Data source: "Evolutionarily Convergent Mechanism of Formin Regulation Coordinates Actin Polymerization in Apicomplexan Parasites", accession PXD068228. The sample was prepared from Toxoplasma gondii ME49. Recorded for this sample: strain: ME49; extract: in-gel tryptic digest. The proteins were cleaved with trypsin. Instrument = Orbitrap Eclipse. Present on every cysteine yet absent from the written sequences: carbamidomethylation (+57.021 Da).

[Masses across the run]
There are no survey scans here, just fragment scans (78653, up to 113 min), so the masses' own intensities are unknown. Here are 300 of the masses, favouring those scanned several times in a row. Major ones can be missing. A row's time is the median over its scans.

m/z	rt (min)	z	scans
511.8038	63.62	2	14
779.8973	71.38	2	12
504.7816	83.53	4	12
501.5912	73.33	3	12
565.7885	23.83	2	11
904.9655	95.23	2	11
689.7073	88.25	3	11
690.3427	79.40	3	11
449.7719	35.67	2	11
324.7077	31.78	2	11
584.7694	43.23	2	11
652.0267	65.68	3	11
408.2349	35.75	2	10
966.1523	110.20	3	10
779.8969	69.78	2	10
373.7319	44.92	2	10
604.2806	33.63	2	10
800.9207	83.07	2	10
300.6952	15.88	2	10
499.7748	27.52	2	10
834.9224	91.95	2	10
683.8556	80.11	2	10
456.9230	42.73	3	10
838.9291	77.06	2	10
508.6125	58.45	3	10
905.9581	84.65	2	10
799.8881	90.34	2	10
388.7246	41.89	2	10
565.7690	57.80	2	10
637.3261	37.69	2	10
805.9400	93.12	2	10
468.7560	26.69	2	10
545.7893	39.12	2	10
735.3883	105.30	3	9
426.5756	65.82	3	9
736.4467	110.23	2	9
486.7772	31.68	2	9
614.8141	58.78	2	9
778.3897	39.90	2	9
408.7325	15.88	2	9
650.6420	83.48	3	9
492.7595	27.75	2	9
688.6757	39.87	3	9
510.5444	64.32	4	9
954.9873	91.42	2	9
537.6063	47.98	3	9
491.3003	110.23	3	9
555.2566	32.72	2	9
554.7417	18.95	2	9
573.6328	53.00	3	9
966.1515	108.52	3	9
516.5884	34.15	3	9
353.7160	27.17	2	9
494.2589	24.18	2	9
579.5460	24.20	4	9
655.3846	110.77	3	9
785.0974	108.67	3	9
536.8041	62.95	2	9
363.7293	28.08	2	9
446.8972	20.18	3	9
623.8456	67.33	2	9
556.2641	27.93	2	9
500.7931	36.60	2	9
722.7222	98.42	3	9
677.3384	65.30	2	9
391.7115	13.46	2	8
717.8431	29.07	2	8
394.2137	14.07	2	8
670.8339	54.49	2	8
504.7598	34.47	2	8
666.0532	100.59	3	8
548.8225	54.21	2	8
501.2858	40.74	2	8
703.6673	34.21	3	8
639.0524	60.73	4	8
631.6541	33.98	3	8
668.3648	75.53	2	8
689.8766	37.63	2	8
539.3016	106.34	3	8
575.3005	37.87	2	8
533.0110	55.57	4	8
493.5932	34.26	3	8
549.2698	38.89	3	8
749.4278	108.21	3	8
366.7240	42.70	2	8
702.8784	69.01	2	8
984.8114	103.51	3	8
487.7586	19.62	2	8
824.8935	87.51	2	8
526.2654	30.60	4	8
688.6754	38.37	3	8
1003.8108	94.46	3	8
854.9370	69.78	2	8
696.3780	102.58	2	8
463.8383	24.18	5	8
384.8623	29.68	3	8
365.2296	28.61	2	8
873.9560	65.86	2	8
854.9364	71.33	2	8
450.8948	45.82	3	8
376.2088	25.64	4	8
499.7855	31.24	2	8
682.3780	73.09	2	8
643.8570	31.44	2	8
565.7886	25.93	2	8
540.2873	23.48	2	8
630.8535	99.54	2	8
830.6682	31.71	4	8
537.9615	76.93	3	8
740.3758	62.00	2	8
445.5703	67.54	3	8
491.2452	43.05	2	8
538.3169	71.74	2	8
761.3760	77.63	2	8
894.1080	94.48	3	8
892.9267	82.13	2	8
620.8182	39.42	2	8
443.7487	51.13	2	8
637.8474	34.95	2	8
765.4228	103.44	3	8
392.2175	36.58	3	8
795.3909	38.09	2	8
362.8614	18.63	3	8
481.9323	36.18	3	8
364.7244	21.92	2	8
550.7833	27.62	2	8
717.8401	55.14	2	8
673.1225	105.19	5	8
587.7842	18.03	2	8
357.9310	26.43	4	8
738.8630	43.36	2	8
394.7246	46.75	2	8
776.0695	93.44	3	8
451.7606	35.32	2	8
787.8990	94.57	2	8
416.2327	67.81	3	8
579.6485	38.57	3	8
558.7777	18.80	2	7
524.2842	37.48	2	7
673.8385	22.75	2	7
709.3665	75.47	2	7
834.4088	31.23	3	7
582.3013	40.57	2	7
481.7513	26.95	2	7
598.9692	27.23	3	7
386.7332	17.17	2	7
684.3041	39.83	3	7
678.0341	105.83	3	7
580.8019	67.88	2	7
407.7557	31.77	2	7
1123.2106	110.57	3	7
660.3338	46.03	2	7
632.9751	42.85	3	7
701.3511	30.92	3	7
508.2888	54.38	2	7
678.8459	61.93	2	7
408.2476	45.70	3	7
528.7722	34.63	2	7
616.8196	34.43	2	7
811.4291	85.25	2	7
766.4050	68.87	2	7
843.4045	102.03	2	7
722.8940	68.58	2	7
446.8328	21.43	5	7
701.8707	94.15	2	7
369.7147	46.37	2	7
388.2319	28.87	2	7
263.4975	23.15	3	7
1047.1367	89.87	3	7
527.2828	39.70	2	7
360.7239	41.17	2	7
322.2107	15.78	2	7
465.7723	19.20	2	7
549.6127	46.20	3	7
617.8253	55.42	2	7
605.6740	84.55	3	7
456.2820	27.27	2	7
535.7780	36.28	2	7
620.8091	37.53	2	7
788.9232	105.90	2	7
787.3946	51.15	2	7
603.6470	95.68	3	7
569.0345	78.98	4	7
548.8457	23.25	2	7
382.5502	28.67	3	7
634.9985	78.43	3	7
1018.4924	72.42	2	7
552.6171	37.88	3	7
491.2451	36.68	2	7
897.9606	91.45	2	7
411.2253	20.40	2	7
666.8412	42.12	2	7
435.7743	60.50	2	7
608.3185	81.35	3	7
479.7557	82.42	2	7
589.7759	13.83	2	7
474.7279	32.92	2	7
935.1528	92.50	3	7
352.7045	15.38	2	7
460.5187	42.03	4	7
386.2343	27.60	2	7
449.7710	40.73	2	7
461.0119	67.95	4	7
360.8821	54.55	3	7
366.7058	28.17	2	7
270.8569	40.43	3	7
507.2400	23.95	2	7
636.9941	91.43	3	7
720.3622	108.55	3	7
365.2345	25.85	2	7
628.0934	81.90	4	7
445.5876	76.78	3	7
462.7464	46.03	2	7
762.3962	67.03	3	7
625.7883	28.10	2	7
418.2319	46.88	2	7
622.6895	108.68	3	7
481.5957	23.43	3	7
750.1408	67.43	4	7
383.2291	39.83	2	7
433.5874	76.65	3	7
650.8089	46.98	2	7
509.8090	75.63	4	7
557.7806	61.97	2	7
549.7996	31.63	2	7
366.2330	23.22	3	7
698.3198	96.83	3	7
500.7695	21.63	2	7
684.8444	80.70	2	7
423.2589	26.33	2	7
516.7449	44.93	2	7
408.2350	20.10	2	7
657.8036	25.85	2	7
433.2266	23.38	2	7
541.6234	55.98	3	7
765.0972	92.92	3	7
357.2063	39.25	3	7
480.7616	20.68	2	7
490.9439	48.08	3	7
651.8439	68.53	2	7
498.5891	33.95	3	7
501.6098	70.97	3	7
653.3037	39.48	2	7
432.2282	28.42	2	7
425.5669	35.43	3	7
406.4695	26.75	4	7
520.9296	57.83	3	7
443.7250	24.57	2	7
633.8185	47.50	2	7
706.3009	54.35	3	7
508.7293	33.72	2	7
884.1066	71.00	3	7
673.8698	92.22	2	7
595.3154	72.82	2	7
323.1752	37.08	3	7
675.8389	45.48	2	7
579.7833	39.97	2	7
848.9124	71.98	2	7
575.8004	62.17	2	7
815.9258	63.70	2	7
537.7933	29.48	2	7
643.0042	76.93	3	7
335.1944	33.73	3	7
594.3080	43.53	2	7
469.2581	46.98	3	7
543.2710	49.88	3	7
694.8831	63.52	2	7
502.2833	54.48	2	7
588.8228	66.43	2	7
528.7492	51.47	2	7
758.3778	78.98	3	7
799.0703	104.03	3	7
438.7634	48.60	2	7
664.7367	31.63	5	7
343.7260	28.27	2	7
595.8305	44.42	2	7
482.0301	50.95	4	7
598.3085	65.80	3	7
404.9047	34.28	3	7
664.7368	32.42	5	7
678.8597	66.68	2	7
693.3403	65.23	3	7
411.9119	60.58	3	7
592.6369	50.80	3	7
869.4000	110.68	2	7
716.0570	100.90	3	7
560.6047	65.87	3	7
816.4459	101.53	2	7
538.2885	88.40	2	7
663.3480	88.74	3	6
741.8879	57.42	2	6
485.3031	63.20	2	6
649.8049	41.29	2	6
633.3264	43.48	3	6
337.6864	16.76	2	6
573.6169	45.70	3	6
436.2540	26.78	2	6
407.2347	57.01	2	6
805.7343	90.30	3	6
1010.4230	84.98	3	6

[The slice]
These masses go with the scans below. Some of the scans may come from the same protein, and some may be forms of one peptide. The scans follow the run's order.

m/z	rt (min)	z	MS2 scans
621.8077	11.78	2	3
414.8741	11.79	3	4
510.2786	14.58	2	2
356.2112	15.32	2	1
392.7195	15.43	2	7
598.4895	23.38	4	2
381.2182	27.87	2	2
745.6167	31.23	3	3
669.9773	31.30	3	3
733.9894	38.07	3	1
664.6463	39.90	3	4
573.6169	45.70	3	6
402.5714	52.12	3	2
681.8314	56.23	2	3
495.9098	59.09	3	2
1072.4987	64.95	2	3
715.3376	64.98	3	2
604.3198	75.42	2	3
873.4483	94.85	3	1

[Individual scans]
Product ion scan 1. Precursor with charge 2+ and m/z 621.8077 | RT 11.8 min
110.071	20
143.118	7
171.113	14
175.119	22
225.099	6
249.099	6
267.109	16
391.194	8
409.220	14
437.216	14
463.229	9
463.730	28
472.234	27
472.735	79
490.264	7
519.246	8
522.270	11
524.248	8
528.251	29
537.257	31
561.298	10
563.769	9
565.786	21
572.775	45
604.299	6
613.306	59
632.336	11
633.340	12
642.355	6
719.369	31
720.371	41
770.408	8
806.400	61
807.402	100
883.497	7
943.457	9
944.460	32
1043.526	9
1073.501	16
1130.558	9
Possible peptides:
  VAEHSSAAVTDR (very high, 99%)
Protein: Gliding-associated protein 45 (GAP45, Q7Z289)
Annotated peaks:
175.119 y1
391.194 y3
490.264 y4
561.298 y5
632.336 y6
719.369 y7
806.400 y8
943.457 y9
472.234 y9(2+)
171.113 b2
437.216 b4
524.248 b5
463.229 y9-18(2+)
143.118 a2
409.220 a4
225.099 int(HS)
249.099 int(EH-18)
267.109 int(EH)
110.071 immonium H
Likely co-fragmented peptide: ISCIQTHEKK, 2+, precursor 622.33. Ions: y5 642.355, y7 883.497, y8 1043.526, y9 1130.558

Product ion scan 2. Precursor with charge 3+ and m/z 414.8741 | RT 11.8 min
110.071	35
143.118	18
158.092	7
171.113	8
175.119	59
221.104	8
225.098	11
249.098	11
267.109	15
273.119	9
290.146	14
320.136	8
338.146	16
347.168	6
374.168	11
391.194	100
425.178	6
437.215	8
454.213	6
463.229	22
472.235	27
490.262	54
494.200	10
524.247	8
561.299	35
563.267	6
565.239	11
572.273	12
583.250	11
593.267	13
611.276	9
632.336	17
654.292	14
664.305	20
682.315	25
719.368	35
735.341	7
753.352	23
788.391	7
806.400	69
The same neutral mass as scan 1, at another charge and at about the same time. Shared peaks include scan 1's y1, y3, y4, y5, y6, y7, y8 and y9(2+).
Possible peptides:
  VAEHSSAAVTDR (very high, 99%)
Protein: Gliding-associated protein 45 (GAP45, Q7Z289)
Annotated peaks:
175.119 y1
290.146 y2
391.194 y3
490.262 y4
561.299 y5
632.336 y6
719.368 y7
806.400 y8
472.235 y9(2+)
572.273 y11(2+)
171.113 b2
437.215 b4
524.247 b5
611.276 b6
682.315 b7
753.352 b8
158.092 y1-17
273.119 y2-17
374.168 y3-17
788.391 y8-18
463.229 y9-18(2+)
563.267 y11-18(2+)
593.267 b6-18
664.305 b7-18
735.341 b8-18
143.118 a2
225.098 int(HS)
249.098 int(EH-18)
267.109 int(EH)
320.136 int(AEH-18)
338.146 int(AEH)
425.178 int(AEHS)
110.071 immonium H

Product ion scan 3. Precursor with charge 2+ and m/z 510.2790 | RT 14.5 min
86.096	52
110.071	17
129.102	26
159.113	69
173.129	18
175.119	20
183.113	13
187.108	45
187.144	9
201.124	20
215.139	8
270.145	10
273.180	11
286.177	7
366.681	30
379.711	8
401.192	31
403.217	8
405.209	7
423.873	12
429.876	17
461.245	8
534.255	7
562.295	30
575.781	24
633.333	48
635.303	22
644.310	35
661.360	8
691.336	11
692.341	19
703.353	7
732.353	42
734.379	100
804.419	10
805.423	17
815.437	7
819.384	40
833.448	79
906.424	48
Possible peptides:
  SVVTATQASR (very high, 99%)
Protein: Putative amino acid transporter AAT1 (AAT1, S8G5X3)
Annotated peaks:
175.119 y1
461.245 y4
562.295 y5
633.333 y6
734.379 y7
833.448 y8
187.108 b2
286.177 b3
815.437 y8-18
159.113 a2
173.129 int(VT-28)
183.113 int(VT-18)
201.124 int(VT)

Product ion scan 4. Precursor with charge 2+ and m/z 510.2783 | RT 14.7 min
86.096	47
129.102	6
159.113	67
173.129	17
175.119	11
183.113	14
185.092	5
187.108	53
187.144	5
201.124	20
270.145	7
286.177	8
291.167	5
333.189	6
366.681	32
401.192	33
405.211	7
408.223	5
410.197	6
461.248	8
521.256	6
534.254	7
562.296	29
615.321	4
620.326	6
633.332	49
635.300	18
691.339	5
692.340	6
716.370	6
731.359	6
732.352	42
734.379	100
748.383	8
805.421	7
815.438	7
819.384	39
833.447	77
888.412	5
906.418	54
Same precursor as scan 3 and at about the same time. Recurring here: that scan's b2, b3, y1, y4, y5, y6, y7 and y8.
Possible peptides:
  SVVTATQASR (very high, 99%)
Protein: Putative amino acid transporter AAT1 (AAT1, S8G5X3)
Annotated peaks:
175.119 y1
333.189 y3
461.248 y4
562.296 y5
633.332 y6
734.379 y7
833.447 y8
187.108 b2
286.177 b3
615.321 y6-18
716.370 y7-18
815.438 y8-18
408.223 y8-18(2+)
159.113 a2
173.129 int(VT-28)
183.113 int(VT-18)
201.124 int(VT)

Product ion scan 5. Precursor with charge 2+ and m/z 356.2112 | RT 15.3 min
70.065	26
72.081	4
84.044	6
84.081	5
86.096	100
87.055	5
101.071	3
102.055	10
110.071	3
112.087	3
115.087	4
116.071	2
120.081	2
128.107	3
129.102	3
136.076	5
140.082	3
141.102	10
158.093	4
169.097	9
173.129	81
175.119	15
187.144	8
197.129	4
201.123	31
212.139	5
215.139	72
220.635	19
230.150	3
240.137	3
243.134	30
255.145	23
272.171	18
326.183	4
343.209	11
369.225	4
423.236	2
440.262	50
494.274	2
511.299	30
Possible peptides:
  SLAPAPR (very high, 99%)
Protein: Putative amino acid transporter AAT1 (AAT1, S8G5X3)
Annotated peaks:
175.119 y1
272.171 y2
343.209 y3
440.262 y4
220.635 y4(2+)
511.299 y5
201.123 b2
158.093 y1-17
255.145 y2-17
326.183 y3-17
423.236 y4-17
494.274 y5-17
173.129 a2
141.102 int(AP-28)
169.097 int(AP)
70.065 immonium P
86.096 immonium L/I
112.087 immonium R-17

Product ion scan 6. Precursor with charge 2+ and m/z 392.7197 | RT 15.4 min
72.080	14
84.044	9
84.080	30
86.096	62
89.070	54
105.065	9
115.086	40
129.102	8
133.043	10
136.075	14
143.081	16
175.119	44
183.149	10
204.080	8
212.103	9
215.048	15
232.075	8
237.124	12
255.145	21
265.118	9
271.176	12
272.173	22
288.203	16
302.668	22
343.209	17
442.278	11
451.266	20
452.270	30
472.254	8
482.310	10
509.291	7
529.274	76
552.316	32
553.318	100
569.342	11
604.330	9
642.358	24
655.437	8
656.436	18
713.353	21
Possible peptides:
  AALGEAPR (very high, 99%)
Protein: Putative amino acid transporter AAT1 (AAT1, S8G5X3)
Annotated peaks:
175.119 y1
272.173 y2
343.209 y3
472.254 y4
529.274 y5
642.358 y6
143.081 b2
255.145 y2-17
115.086 a2
84.044 immonium E-18
86.096 immonium L/I

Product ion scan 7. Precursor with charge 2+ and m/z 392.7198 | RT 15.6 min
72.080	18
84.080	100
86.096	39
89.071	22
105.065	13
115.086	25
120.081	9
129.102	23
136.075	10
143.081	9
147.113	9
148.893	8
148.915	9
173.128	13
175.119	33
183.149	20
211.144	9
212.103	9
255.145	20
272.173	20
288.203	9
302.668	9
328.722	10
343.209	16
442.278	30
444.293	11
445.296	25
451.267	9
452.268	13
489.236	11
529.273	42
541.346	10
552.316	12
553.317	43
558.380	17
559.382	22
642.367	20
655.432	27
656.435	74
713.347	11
Same precursor as scan 6 and at about the same time. The peaks in common include scan 6's b2, y1, y2, y3 and y5.
Possible peptides:
  AALGEAPR (very high, 99%)
Protein: Putative amino acid transporter AAT1 (AAT1, S8G5X3)
Annotated peaks:
175.119 y1
272.173 y2
343.209 y3
529.273 y5
143.081 b2
255.145 y2-17
115.086 a2
86.096 immonium L/I

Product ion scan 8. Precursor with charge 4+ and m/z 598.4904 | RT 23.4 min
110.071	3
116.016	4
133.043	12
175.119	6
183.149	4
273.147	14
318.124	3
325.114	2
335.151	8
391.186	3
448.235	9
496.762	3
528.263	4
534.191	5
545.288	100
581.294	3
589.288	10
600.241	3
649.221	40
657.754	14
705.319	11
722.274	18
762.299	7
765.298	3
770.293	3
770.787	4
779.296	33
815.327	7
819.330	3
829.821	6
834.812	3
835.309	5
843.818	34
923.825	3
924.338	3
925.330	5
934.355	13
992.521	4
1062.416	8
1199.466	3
Possible peptides:
  RCGCDLGDQHDENECPICR (very high, 99%)
Protein: Gliding-associated protein 45 (GAP45, Q7Z289)
Annotated peaks:
175.119 y1
335.151 y2
448.235 y3
545.288 y4
273.147 y4(2+)
705.319 y5
815.327 y13(2+)
534.191 b4
649.221 b5
325.114 b5(2+)
762.299 b6
819.330 b7
934.355 b8
1062.416 b9
1199.466 b10
600.241 b10(2+)
657.754 b11(2+)
722.274 b12(2+)
779.296 b13(2+)
843.818 b14(2+)
923.825 b15(2+)
318.124 y2-17
528.263 y4-17
770.293 b13-18(2+)
770.787 b13-17(2+)
834.812 b14-18(2+)
835.309 b14-17(2+)
110.071 immonium H
133.043 immonium C(cam)

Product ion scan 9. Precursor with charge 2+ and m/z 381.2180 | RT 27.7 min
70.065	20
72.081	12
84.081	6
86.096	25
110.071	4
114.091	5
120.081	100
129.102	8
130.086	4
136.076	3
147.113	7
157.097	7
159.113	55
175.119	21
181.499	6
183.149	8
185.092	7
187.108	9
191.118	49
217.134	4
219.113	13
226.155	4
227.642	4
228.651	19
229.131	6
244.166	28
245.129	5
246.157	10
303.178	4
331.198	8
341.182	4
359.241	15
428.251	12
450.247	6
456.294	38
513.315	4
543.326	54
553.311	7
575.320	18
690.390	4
Possible peptides:
  AFSPIAR (very high, 99%)
Protein: Putative amino acid transporter AAT1 (AAT1, S8G5X3)
Annotated peaks:
175.119 y1
246.157 y2
359.241 y3
456.294 y4
228.651 y4(2+)
543.326 y5
690.390 y6
219.113 b2
229.131 y2-17
191.118 a2
157.097 int(SP-28)
185.092 int(SP)
70.065 immonium P
86.096 immonium L/I
120.081 immonium F

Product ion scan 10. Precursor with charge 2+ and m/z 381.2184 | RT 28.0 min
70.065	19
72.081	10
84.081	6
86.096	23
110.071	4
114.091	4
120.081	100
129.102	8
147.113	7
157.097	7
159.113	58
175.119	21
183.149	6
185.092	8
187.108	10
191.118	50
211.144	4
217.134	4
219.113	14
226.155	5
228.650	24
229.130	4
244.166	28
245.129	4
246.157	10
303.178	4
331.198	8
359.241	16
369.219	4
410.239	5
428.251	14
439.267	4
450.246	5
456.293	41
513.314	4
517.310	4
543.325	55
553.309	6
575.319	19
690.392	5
The same precursor as scan 9 and at about the same time. Shared peaks include scan 9's b2, y1, y2, y3, y4, y4(2+), y5 and y6.
Possible peptides:
  AFSPIAR (very high, 99%)
Protein: Putative amino acid transporter AAT1 (AAT1, S8G5X3)
Annotated peaks:
175.119 y1
246.157 y2
359.241 y3
456.293 y4
228.650 y4(2+)
543.325 y5
690.392 y6
219.113 b2
229.130 y2-17
439.267 y4-17
191.118 a2
157.097 int(SP-28)
183.149 int(PI-28)
185.092 int(SP)
211.144 int(PI)
70.065 immonium P
86.096 immonium L/I
120.081 immonium F

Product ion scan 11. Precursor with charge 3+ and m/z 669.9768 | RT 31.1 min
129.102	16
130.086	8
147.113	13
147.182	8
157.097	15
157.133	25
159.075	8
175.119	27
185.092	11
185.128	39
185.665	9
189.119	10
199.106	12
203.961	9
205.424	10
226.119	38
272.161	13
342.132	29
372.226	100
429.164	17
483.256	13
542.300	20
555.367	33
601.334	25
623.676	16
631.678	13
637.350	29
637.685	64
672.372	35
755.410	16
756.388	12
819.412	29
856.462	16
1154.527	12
Possible peptides:
  LASPEDSASETTM(ox)ATQPQK (high, 90%)
Protein: Gliding-associated protein 45 (GAP45, Q7Z289)
Annotated peaks:
147.113 y1
372.226 y3
601.334 y5
672.372 y6
819.412 y7
185.128 b2
272.161 b3
129.102 y1-18
130.086 y1-17
483.256 y4-17
755.410 y7-64
856.462 y8-64
157.133 a2
342.132 int(PED)
429.164 int(SPED)

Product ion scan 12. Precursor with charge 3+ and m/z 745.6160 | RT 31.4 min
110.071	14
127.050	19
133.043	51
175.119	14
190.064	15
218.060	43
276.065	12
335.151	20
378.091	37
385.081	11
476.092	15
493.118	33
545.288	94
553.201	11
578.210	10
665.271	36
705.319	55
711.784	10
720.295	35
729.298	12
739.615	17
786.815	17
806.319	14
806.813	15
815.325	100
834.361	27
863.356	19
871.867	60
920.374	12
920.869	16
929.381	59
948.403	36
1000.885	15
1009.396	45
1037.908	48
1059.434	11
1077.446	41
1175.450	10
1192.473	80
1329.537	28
Against scan 8, the neutral mass is about 156.11 Da lighter. Shared peaks include scan 8's y1, y2, y4, y5 and y13(2+). Moved by the same mass: scan 8's b4 to 378.091 (b3 here), b5 to 493.118 (b4 here).
Possible peptides:
  CGCDLGDQHDENECPICR (very high, 99%)
Protein: Gliding-associated protein 45 (GAP45, Q7Z289)
Annotated peaks:
175.119 y1
335.151 y2
545.288 y4
705.319 y5
834.361 y6
948.403 y7
1077.446 y8
1192.473 y9
1329.537 y10
665.271 y10(2+)
729.298 y11(2+)
786.815 y12(2+)
815.325 y13(2+)
871.867 y14(2+)
929.381 y15(2+)
1009.396 y16(2+)
1037.908 y17(2+)
218.060 b2
378.091 b3
493.118 b4
1059.434 y8-18
1175.450 y9-17
720.295 y11-18(2+)
806.319 y13-18(2+)
806.813 y13-17(2+)
863.356 y14-17(2+)
920.374 y15-18(2+)
920.869 y15-17(2+)
1000.885 y16-17(2+)
133.043 a1
190.064 a2
739.615 precursor-18(3+)
276.065 int(CD)
110.071 immonium H

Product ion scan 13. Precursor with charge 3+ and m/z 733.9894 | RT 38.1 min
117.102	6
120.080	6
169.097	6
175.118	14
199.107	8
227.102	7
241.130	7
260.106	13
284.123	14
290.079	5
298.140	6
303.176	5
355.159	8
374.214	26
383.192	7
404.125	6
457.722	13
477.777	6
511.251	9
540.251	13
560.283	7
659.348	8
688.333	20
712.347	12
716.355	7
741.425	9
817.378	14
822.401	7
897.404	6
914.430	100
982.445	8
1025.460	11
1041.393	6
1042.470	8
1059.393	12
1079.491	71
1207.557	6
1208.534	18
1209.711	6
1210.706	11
Possible peptides:
  GCGEGVESPGEVQPEQADAGAR (high, 90%)
Protein: Putative amino acid transporter AAT1 (AAT1, S8G5X3)
Annotated peaks:
175.118 y1
303.176 y3
374.214 y4
560.283 y6
688.333 y7
817.378 y8
914.430 y9
457.722 y9(2+)
404.125 b4
1059.393 b11
897.404 y9-17
1025.460 y10-17
1041.393 b11-18
199.107 int(PE-28)
227.102 int(PE)
284.123 int(PGE)
355.159 int(QPE)
383.192 int(PGEV)
511.251 int(PGEVQ)

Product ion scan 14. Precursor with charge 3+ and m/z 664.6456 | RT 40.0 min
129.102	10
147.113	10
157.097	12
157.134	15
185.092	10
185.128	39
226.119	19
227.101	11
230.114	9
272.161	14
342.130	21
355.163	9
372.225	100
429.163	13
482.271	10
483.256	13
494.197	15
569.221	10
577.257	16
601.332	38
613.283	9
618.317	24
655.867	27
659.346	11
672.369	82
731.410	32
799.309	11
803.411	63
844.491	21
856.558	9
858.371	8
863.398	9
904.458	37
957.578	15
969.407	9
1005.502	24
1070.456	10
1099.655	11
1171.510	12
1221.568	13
Compared with scan 11, this peptide measures about 15.99 Da lighter. The peaks in common include that scan's b2, b3, y1, y3, y5 and y6. Moved by the same mass: scan 11's y7 to 803.411.
Possible peptides:
  LASPEDSASETTMATQPQK (very high, 99%)
Protein: Gliding-associated protein 45 (GAP45, Q7Z289)
Annotated peaks:
147.113 y1
372.225 y3
601.332 y5
672.369 y6
803.411 y7
904.458 y8
1005.502 y9
1221.568 y11
185.128 b2
272.161 b3
613.283 b6
129.102 y1-18
482.271 y4-18
483.256 y4-17
969.407 b10-18
1070.456 b11-18
1171.510 b12-18
157.134 a2
157.097 int(SP-28)
185.092 int(SP)
226.119 int(QP)
227.101 int(PE)
230.114 int(TQ)
342.130 int(PED)
429.163 int(SPED)

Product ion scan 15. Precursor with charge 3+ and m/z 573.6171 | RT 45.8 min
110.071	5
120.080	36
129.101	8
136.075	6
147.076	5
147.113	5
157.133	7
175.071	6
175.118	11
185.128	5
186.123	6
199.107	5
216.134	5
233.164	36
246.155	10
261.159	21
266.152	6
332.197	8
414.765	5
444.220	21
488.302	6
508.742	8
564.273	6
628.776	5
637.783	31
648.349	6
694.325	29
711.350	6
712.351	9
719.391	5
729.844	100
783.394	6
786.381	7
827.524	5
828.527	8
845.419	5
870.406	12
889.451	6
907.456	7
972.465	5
Possible peptides:
  FLALEEEPSGDREAR (very high, 99%)
Protein: Putative amino acid transporter AAT1 (AAT1, S8G5X3)
Annotated peaks:
175.118 y1
246.155 y2
266.152 y4(2+)
444.220 y8(2+)
508.742 y9(2+)
637.783 y11(2+)
694.325 y12(2+)
729.844 y13(2+)
786.381 y14(2+)
261.159 b2
332.197 b3
870.406 y8-17
628.776 y11-18(2+)
233.164 a2
157.133 int(LA-28)
185.128 int(LA)
120.080 immonium F

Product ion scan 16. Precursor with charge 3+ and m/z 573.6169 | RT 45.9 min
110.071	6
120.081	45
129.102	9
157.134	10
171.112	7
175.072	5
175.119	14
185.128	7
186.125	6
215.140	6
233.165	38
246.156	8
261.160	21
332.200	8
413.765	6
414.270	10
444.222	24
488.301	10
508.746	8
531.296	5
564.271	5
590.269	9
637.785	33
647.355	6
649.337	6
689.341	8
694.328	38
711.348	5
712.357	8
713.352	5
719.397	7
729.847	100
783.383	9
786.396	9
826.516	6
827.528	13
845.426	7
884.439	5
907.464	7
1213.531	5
The same precursor as scan 15 and at about the same time. Recurring here: that scan's y1, y2, y8(2+), y9(2+), y11(2+), y12(2+), y13(2+) and y14(2+).
Possible peptides:
  FLALEEEPSGDREAR (very high, 99%)
Protein: Putative amino acid transporter AAT1 (AAT1, S8G5X3)
Annotated peaks:
175.119 y1
246.156 y2
531.296 y4
444.222 y8(2+)
508.746 y9(2+)
637.785 y11(2+)
694.328 y12(2+)
729.847 y13(2+)
786.396 y14(2+)
261.160 b2
332.200 b3
233.165 a2
157.134 int(LA-28)
185.128 int(LA)
120.081 immonium F

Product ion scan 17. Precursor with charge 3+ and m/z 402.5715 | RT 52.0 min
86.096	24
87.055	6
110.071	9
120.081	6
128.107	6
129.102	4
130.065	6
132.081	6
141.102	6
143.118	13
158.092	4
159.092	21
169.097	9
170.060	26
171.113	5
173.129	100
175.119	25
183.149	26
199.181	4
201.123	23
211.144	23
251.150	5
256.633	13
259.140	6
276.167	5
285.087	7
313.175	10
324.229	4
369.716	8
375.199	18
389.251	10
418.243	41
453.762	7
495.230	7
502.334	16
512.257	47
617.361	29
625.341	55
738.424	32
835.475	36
Possible peptides:
  SLVAPLLHAER (very high, 99%)
Protein: Putative amino acid transporter AAT1 (AAT1, S8G5X3)
Annotated peaks:
175.119 y1
375.199 y3
512.257 y4
256.633 y4(2+)
625.341 y5
313.175 y5(2+)
738.424 y6
369.716 y6(2+)
835.475 y7
418.243 y7(2+)
453.762 y8(2+)
201.123 b2
158.092 y1-17
495.230 y4-17
173.129 a2
141.102 int(AP-28)
143.118 int(VA-28)
169.097 int(AP)
171.113 int(VA)
183.149 int(PL-28)
211.144 int(PL)
251.150 int(LH)
324.229 int(PLL)
86.096 immonium L/I
110.071 immonium H

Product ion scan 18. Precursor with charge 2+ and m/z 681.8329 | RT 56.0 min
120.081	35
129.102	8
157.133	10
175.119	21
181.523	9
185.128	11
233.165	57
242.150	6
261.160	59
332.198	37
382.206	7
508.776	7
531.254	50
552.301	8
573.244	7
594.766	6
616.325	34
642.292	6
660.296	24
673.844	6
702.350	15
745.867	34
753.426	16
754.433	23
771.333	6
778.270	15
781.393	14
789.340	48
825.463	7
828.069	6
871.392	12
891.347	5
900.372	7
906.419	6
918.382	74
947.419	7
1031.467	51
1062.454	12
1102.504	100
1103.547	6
Compared with scan 16, this peptide measures about 356.18 Da lighter. Shared peaks include that scan's b2, b3 and y1.
Possible peptides:
  FLALEEEPSGDR (very high, 99%)
Protein: Putative amino acid transporter AAT1 (AAT1, S8G5X3)
Annotated peaks:
175.119 y1
531.254 y5
660.296 y6
789.340 y7
918.382 y8
1031.467 y9
1102.504 y10
261.160 b2
332.198 b3
642.292 y6-18
771.333 y7-18
900.372 y8-18
233.165 a2
157.133 int(LA-28)
185.128 int(LA)
120.081 immonium F

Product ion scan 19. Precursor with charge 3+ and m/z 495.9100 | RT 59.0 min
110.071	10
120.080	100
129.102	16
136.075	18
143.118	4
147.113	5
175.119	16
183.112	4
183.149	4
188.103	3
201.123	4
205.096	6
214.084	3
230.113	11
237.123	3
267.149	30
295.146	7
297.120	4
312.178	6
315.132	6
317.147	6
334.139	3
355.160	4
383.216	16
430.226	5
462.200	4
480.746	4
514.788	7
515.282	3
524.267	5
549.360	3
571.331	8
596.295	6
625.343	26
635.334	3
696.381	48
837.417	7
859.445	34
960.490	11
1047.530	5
Possible peptides:
  FFGSSTYAELAHR (very high, 99%)
Protein: Putative amino acid transporter AAT1 (AAT1, S8G5X3)
Annotated peaks:
175.119 y1
312.178 y2
383.216 y3
625.343 y5
696.381 y6
859.445 y7
430.226 y7(2+)
960.490 y8
480.746 y8(2+)
1047.530 y9
524.267 y9(2+)
596.295 y11(2+)
295.146 b2
267.149 a2
205.096 int(FG)
110.071 immonium H
120.080 immonium F
136.075 immonium Y

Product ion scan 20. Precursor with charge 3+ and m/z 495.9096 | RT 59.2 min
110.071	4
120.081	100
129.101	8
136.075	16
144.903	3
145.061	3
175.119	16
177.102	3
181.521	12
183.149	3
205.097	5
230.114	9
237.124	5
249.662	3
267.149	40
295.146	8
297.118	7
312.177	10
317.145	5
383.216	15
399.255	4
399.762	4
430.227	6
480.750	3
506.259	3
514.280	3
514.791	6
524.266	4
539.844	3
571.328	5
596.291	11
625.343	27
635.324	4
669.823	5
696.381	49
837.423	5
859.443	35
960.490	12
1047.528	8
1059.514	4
The same precursor as scan 19 and at about the same time. The peaks in common include scan 19's y6, y7, y7(2+), y8, y8(2+), y9, y9(2+) and y11(2+).
Possible peptides:
  FFGSSTYAELAHR (very high, 99%)
Protein: Putative amino acid transporter AAT1 (AAT1, S8G5X3)
Annotated peaks:
175.119 y1
312.177 y2
383.216 y3
625.343 y5
696.381 y6
859.443 y7
430.227 y7(2+)
960.490 y8
480.750 y8(2+)
1047.528 y9
524.266 y9(2+)
596.291 y11(2+)
669.823 y12(2+)
295.146 b2
267.149 a2
145.061 int(GS)
177.102 int(FG-28)
205.097 int(FG)
110.071 immonium H
120.081 immonium F
136.075 immonium Y

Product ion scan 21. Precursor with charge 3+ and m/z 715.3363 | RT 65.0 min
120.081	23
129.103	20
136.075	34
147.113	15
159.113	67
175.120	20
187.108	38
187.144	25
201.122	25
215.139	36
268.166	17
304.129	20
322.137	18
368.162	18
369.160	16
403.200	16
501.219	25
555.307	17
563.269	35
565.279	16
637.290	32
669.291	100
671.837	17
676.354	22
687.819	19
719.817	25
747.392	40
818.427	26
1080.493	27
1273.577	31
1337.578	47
Possible peptides:
  SVVGYTVTPCDM(ox)AAIDETAK (high, 90%)
Protein: Gliding-associated protein 45 (GAP45, Q7Z289)
Annotated peaks:
147.113 y1
563.269 y5
676.354 y6
747.392 y7
818.427 y8
1080.493 y10
1337.578 y12
669.291 y12(2+)
719.817 y13(2+)
187.108 b2
129.103 y1-18
201.122 y2-17
1273.577 y12-64
637.290 y12-64(2+)
687.819 y13-64(2+)
268.166 b3-18
159.113 a2
403.200 int(M(ox)AAI)
136.075 immonium Y

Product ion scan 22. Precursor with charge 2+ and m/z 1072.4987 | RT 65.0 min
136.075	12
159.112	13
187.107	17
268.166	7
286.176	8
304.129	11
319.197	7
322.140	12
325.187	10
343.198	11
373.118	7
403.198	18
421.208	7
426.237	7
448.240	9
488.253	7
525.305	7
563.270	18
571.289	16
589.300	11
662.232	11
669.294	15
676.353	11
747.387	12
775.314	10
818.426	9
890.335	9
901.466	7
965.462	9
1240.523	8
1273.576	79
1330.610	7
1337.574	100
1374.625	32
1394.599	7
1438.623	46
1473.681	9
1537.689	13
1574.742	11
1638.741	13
Same neutral mass as scan 21, at another charge and at about the same time. The peaks in common include that scan's b2, y5, y6, y7, y8, y12 and y12(2+).
Possible peptides:
  SVVGYTVTPCDM(ox)AAIDETAK (very high, 99%)
Protein: Gliding-associated protein 45 (GAP45, Q7Z289)
Annotated peaks:
319.197 y3
448.240 y4
563.270 y5
676.353 y6
747.387 y7
818.426 y8
965.462 y9
1240.523 y11
1337.574 y12
669.294 y12(2+)
1438.623 y13
1537.689 y14
1638.741 y15
187.107 b2
286.176 b3
343.198 b4
901.466 y9-64
1273.576 y12-64
1374.625 y13-64
1574.742 y15-64
268.166 b3-18
325.187 b4-18
488.253 b5-18
589.300 b6-18
159.112 a2
304.129 int(GYT-18)
322.140 int(GYT)
373.118 int(PCD)
403.198 int(M(ox)AAI)
421.208 int(VGYT)
662.232 int(PCDM(ox)AA)
136.075 immonium Y

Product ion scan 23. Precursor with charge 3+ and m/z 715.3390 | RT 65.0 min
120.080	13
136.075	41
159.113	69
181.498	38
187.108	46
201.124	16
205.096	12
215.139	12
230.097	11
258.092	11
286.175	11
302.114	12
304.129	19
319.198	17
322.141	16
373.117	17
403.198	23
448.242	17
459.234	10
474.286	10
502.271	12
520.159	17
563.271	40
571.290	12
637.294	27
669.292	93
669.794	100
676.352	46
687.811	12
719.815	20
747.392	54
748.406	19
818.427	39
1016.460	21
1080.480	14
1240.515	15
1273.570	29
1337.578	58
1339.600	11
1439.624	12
The same precursor as scan 21 and at about the same time. Shared peaks include scan 21's y5, y6, y7, y8, y10, y12, y12(2+) and y13(2+).
Possible peptides:
  SVVGYTVTPCDM(ox)AAIDETAK (high, 90%)
Protein: Gliding-associated protein 45 (GAP45, Q7Z289)
Annotated peaks:
319.198 y3
448.242 y4
563.271 y5
676.352 y6
747.392 y7
818.427 y8
1080.480 y10
1240.515 y11
1337.578 y12
669.292 y12(2+)
719.815 y13(2+)
187.108 b2
286.175 b3
201.124 y2-17
1273.570 y12-64
637.294 y12-64(2+)
687.811 y13-64(2+)
159.113 a2
230.097 int(PC-28)
258.092 int(PC)
304.129 int(GYT-18)
322.141 int(GYT)
373.117 int(PCD)
136.075 immonium Y
669.794 y12(2+) isotope

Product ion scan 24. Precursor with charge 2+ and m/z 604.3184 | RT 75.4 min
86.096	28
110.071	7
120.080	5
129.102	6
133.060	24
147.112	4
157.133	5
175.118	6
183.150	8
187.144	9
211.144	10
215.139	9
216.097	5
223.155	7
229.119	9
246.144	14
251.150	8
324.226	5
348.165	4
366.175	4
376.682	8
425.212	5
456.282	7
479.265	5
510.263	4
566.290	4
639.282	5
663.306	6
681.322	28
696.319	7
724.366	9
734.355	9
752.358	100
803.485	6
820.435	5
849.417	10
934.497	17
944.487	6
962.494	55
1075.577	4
Possible peptides:
  HIDLSDAPLLN (very high, 99%)
Protein: Gliding-associated protein 45 (GAP45, Q7Z289)
Annotated peaks:
133.060 y1
246.144 y2
456.282 y4
251.150 b2
366.175 b3
479.265 b4
566.290 b5
681.322 b6
752.358 b7
376.682 b7(2+)
849.417 b8
425.212 b8(2+)
962.494 b9
1075.577 b10
229.119 y2-17
348.165 b3-18
663.306 b6-18
734.355 b7-18
944.487 b9-18
223.155 a2
724.366 a7
934.497 a9
183.150 int(PL-28)
211.144 int(PL)
324.226 int(PLL)
86.096 immonium L/I
110.071 immonium H

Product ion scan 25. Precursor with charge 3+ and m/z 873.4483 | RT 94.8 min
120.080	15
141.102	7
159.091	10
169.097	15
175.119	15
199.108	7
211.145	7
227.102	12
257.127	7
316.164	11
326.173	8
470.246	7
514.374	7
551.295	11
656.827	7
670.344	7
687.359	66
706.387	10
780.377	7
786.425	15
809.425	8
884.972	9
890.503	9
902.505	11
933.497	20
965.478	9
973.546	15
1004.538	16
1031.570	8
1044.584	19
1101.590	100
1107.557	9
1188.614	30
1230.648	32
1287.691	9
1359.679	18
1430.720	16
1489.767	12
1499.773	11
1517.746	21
Possible peptides:
  (pyro)-QEPVLRPVAAGEEASPAFVPWQTR (very high, 99%)
Protein: a variant or close relative of Putative amino acid transporter AAT1 (AAT1, S8G5X3)
Annotated peaks:
175.119 y1
687.359 y5
786.425 y6
933.497 y7
1004.538 y8
551.295 y9(2+)
1188.614 y10
706.387 b6
902.505 b8
973.546 b9
1044.584 b10
1101.590 b11
1230.648 b12
1359.679 b13
1430.720 b14
1517.746 b15
1499.773 b15-18
1489.767 a15
141.102 int(PA-28)
169.097 int(PA)
199.108 int(EP-28)
227.102 int(EP)
316.164 int(PAF)
326.173 int(EPV)
120.080 immonium F
159.091 immonium W

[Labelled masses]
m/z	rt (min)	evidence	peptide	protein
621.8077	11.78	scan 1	VAEHSSAAVTDR	GAP45
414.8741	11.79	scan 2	VAEHSSAAVTDR	GAP45
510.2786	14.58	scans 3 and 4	SVVTATQASR	AAT1
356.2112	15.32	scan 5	SLAPAPR	AAT1
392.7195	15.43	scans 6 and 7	AALGEAPR	AAT1
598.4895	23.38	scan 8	RCGCDLGDQHDENECPICR	GAP45
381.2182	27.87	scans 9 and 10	AFSPIAR	AAT1
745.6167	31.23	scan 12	CGCDLGDQHDENECPICR	GAP45
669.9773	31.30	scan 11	LASPEDSASETTM(ox)ATQPQK	GAP45
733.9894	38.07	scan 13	GCGEGVESPGEVQPEQADAGAR	AAT1
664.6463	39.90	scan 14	LASPEDSASETTMATQPQK	GAP45
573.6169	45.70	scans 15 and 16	FLALEEEPSGDREAR	AAT1
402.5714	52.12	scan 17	SLVAPLLHAER	AAT1
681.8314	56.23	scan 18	FLALEEEPSGDR	AAT1
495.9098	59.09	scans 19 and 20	FFGSSTYAELAHR	AAT1
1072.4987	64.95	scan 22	SVVGYTVTPCDM(ox)AAIDETAK	GAP45
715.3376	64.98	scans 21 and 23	SVVGYTVTPCDM(ox)AAIDETAK	GAP45
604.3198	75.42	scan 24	HIDLSDAPLLN	GAP45
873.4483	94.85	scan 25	(pyro)-QEPVLRPVAAGEEASPAFVPWQTR	a variant or close relative of AAT1

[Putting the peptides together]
- Scans 1, 2, 8, 11, 12, 14, 21, 22, 23 and 24: 6 peptides of Gliding-associated protein 45 (GAP45, Q7Z289). These scans cover residues 161-211 and 216-245 of its 245 residues.
- Scans 3, 4, 5, 6, 7, 9, 10, 13, 15, 16, 17, 18, 19, 20 and 25: 10 peptides of Putative amino acid transporter AAT1 (AAT1, S8G5X3) or of its close relatives.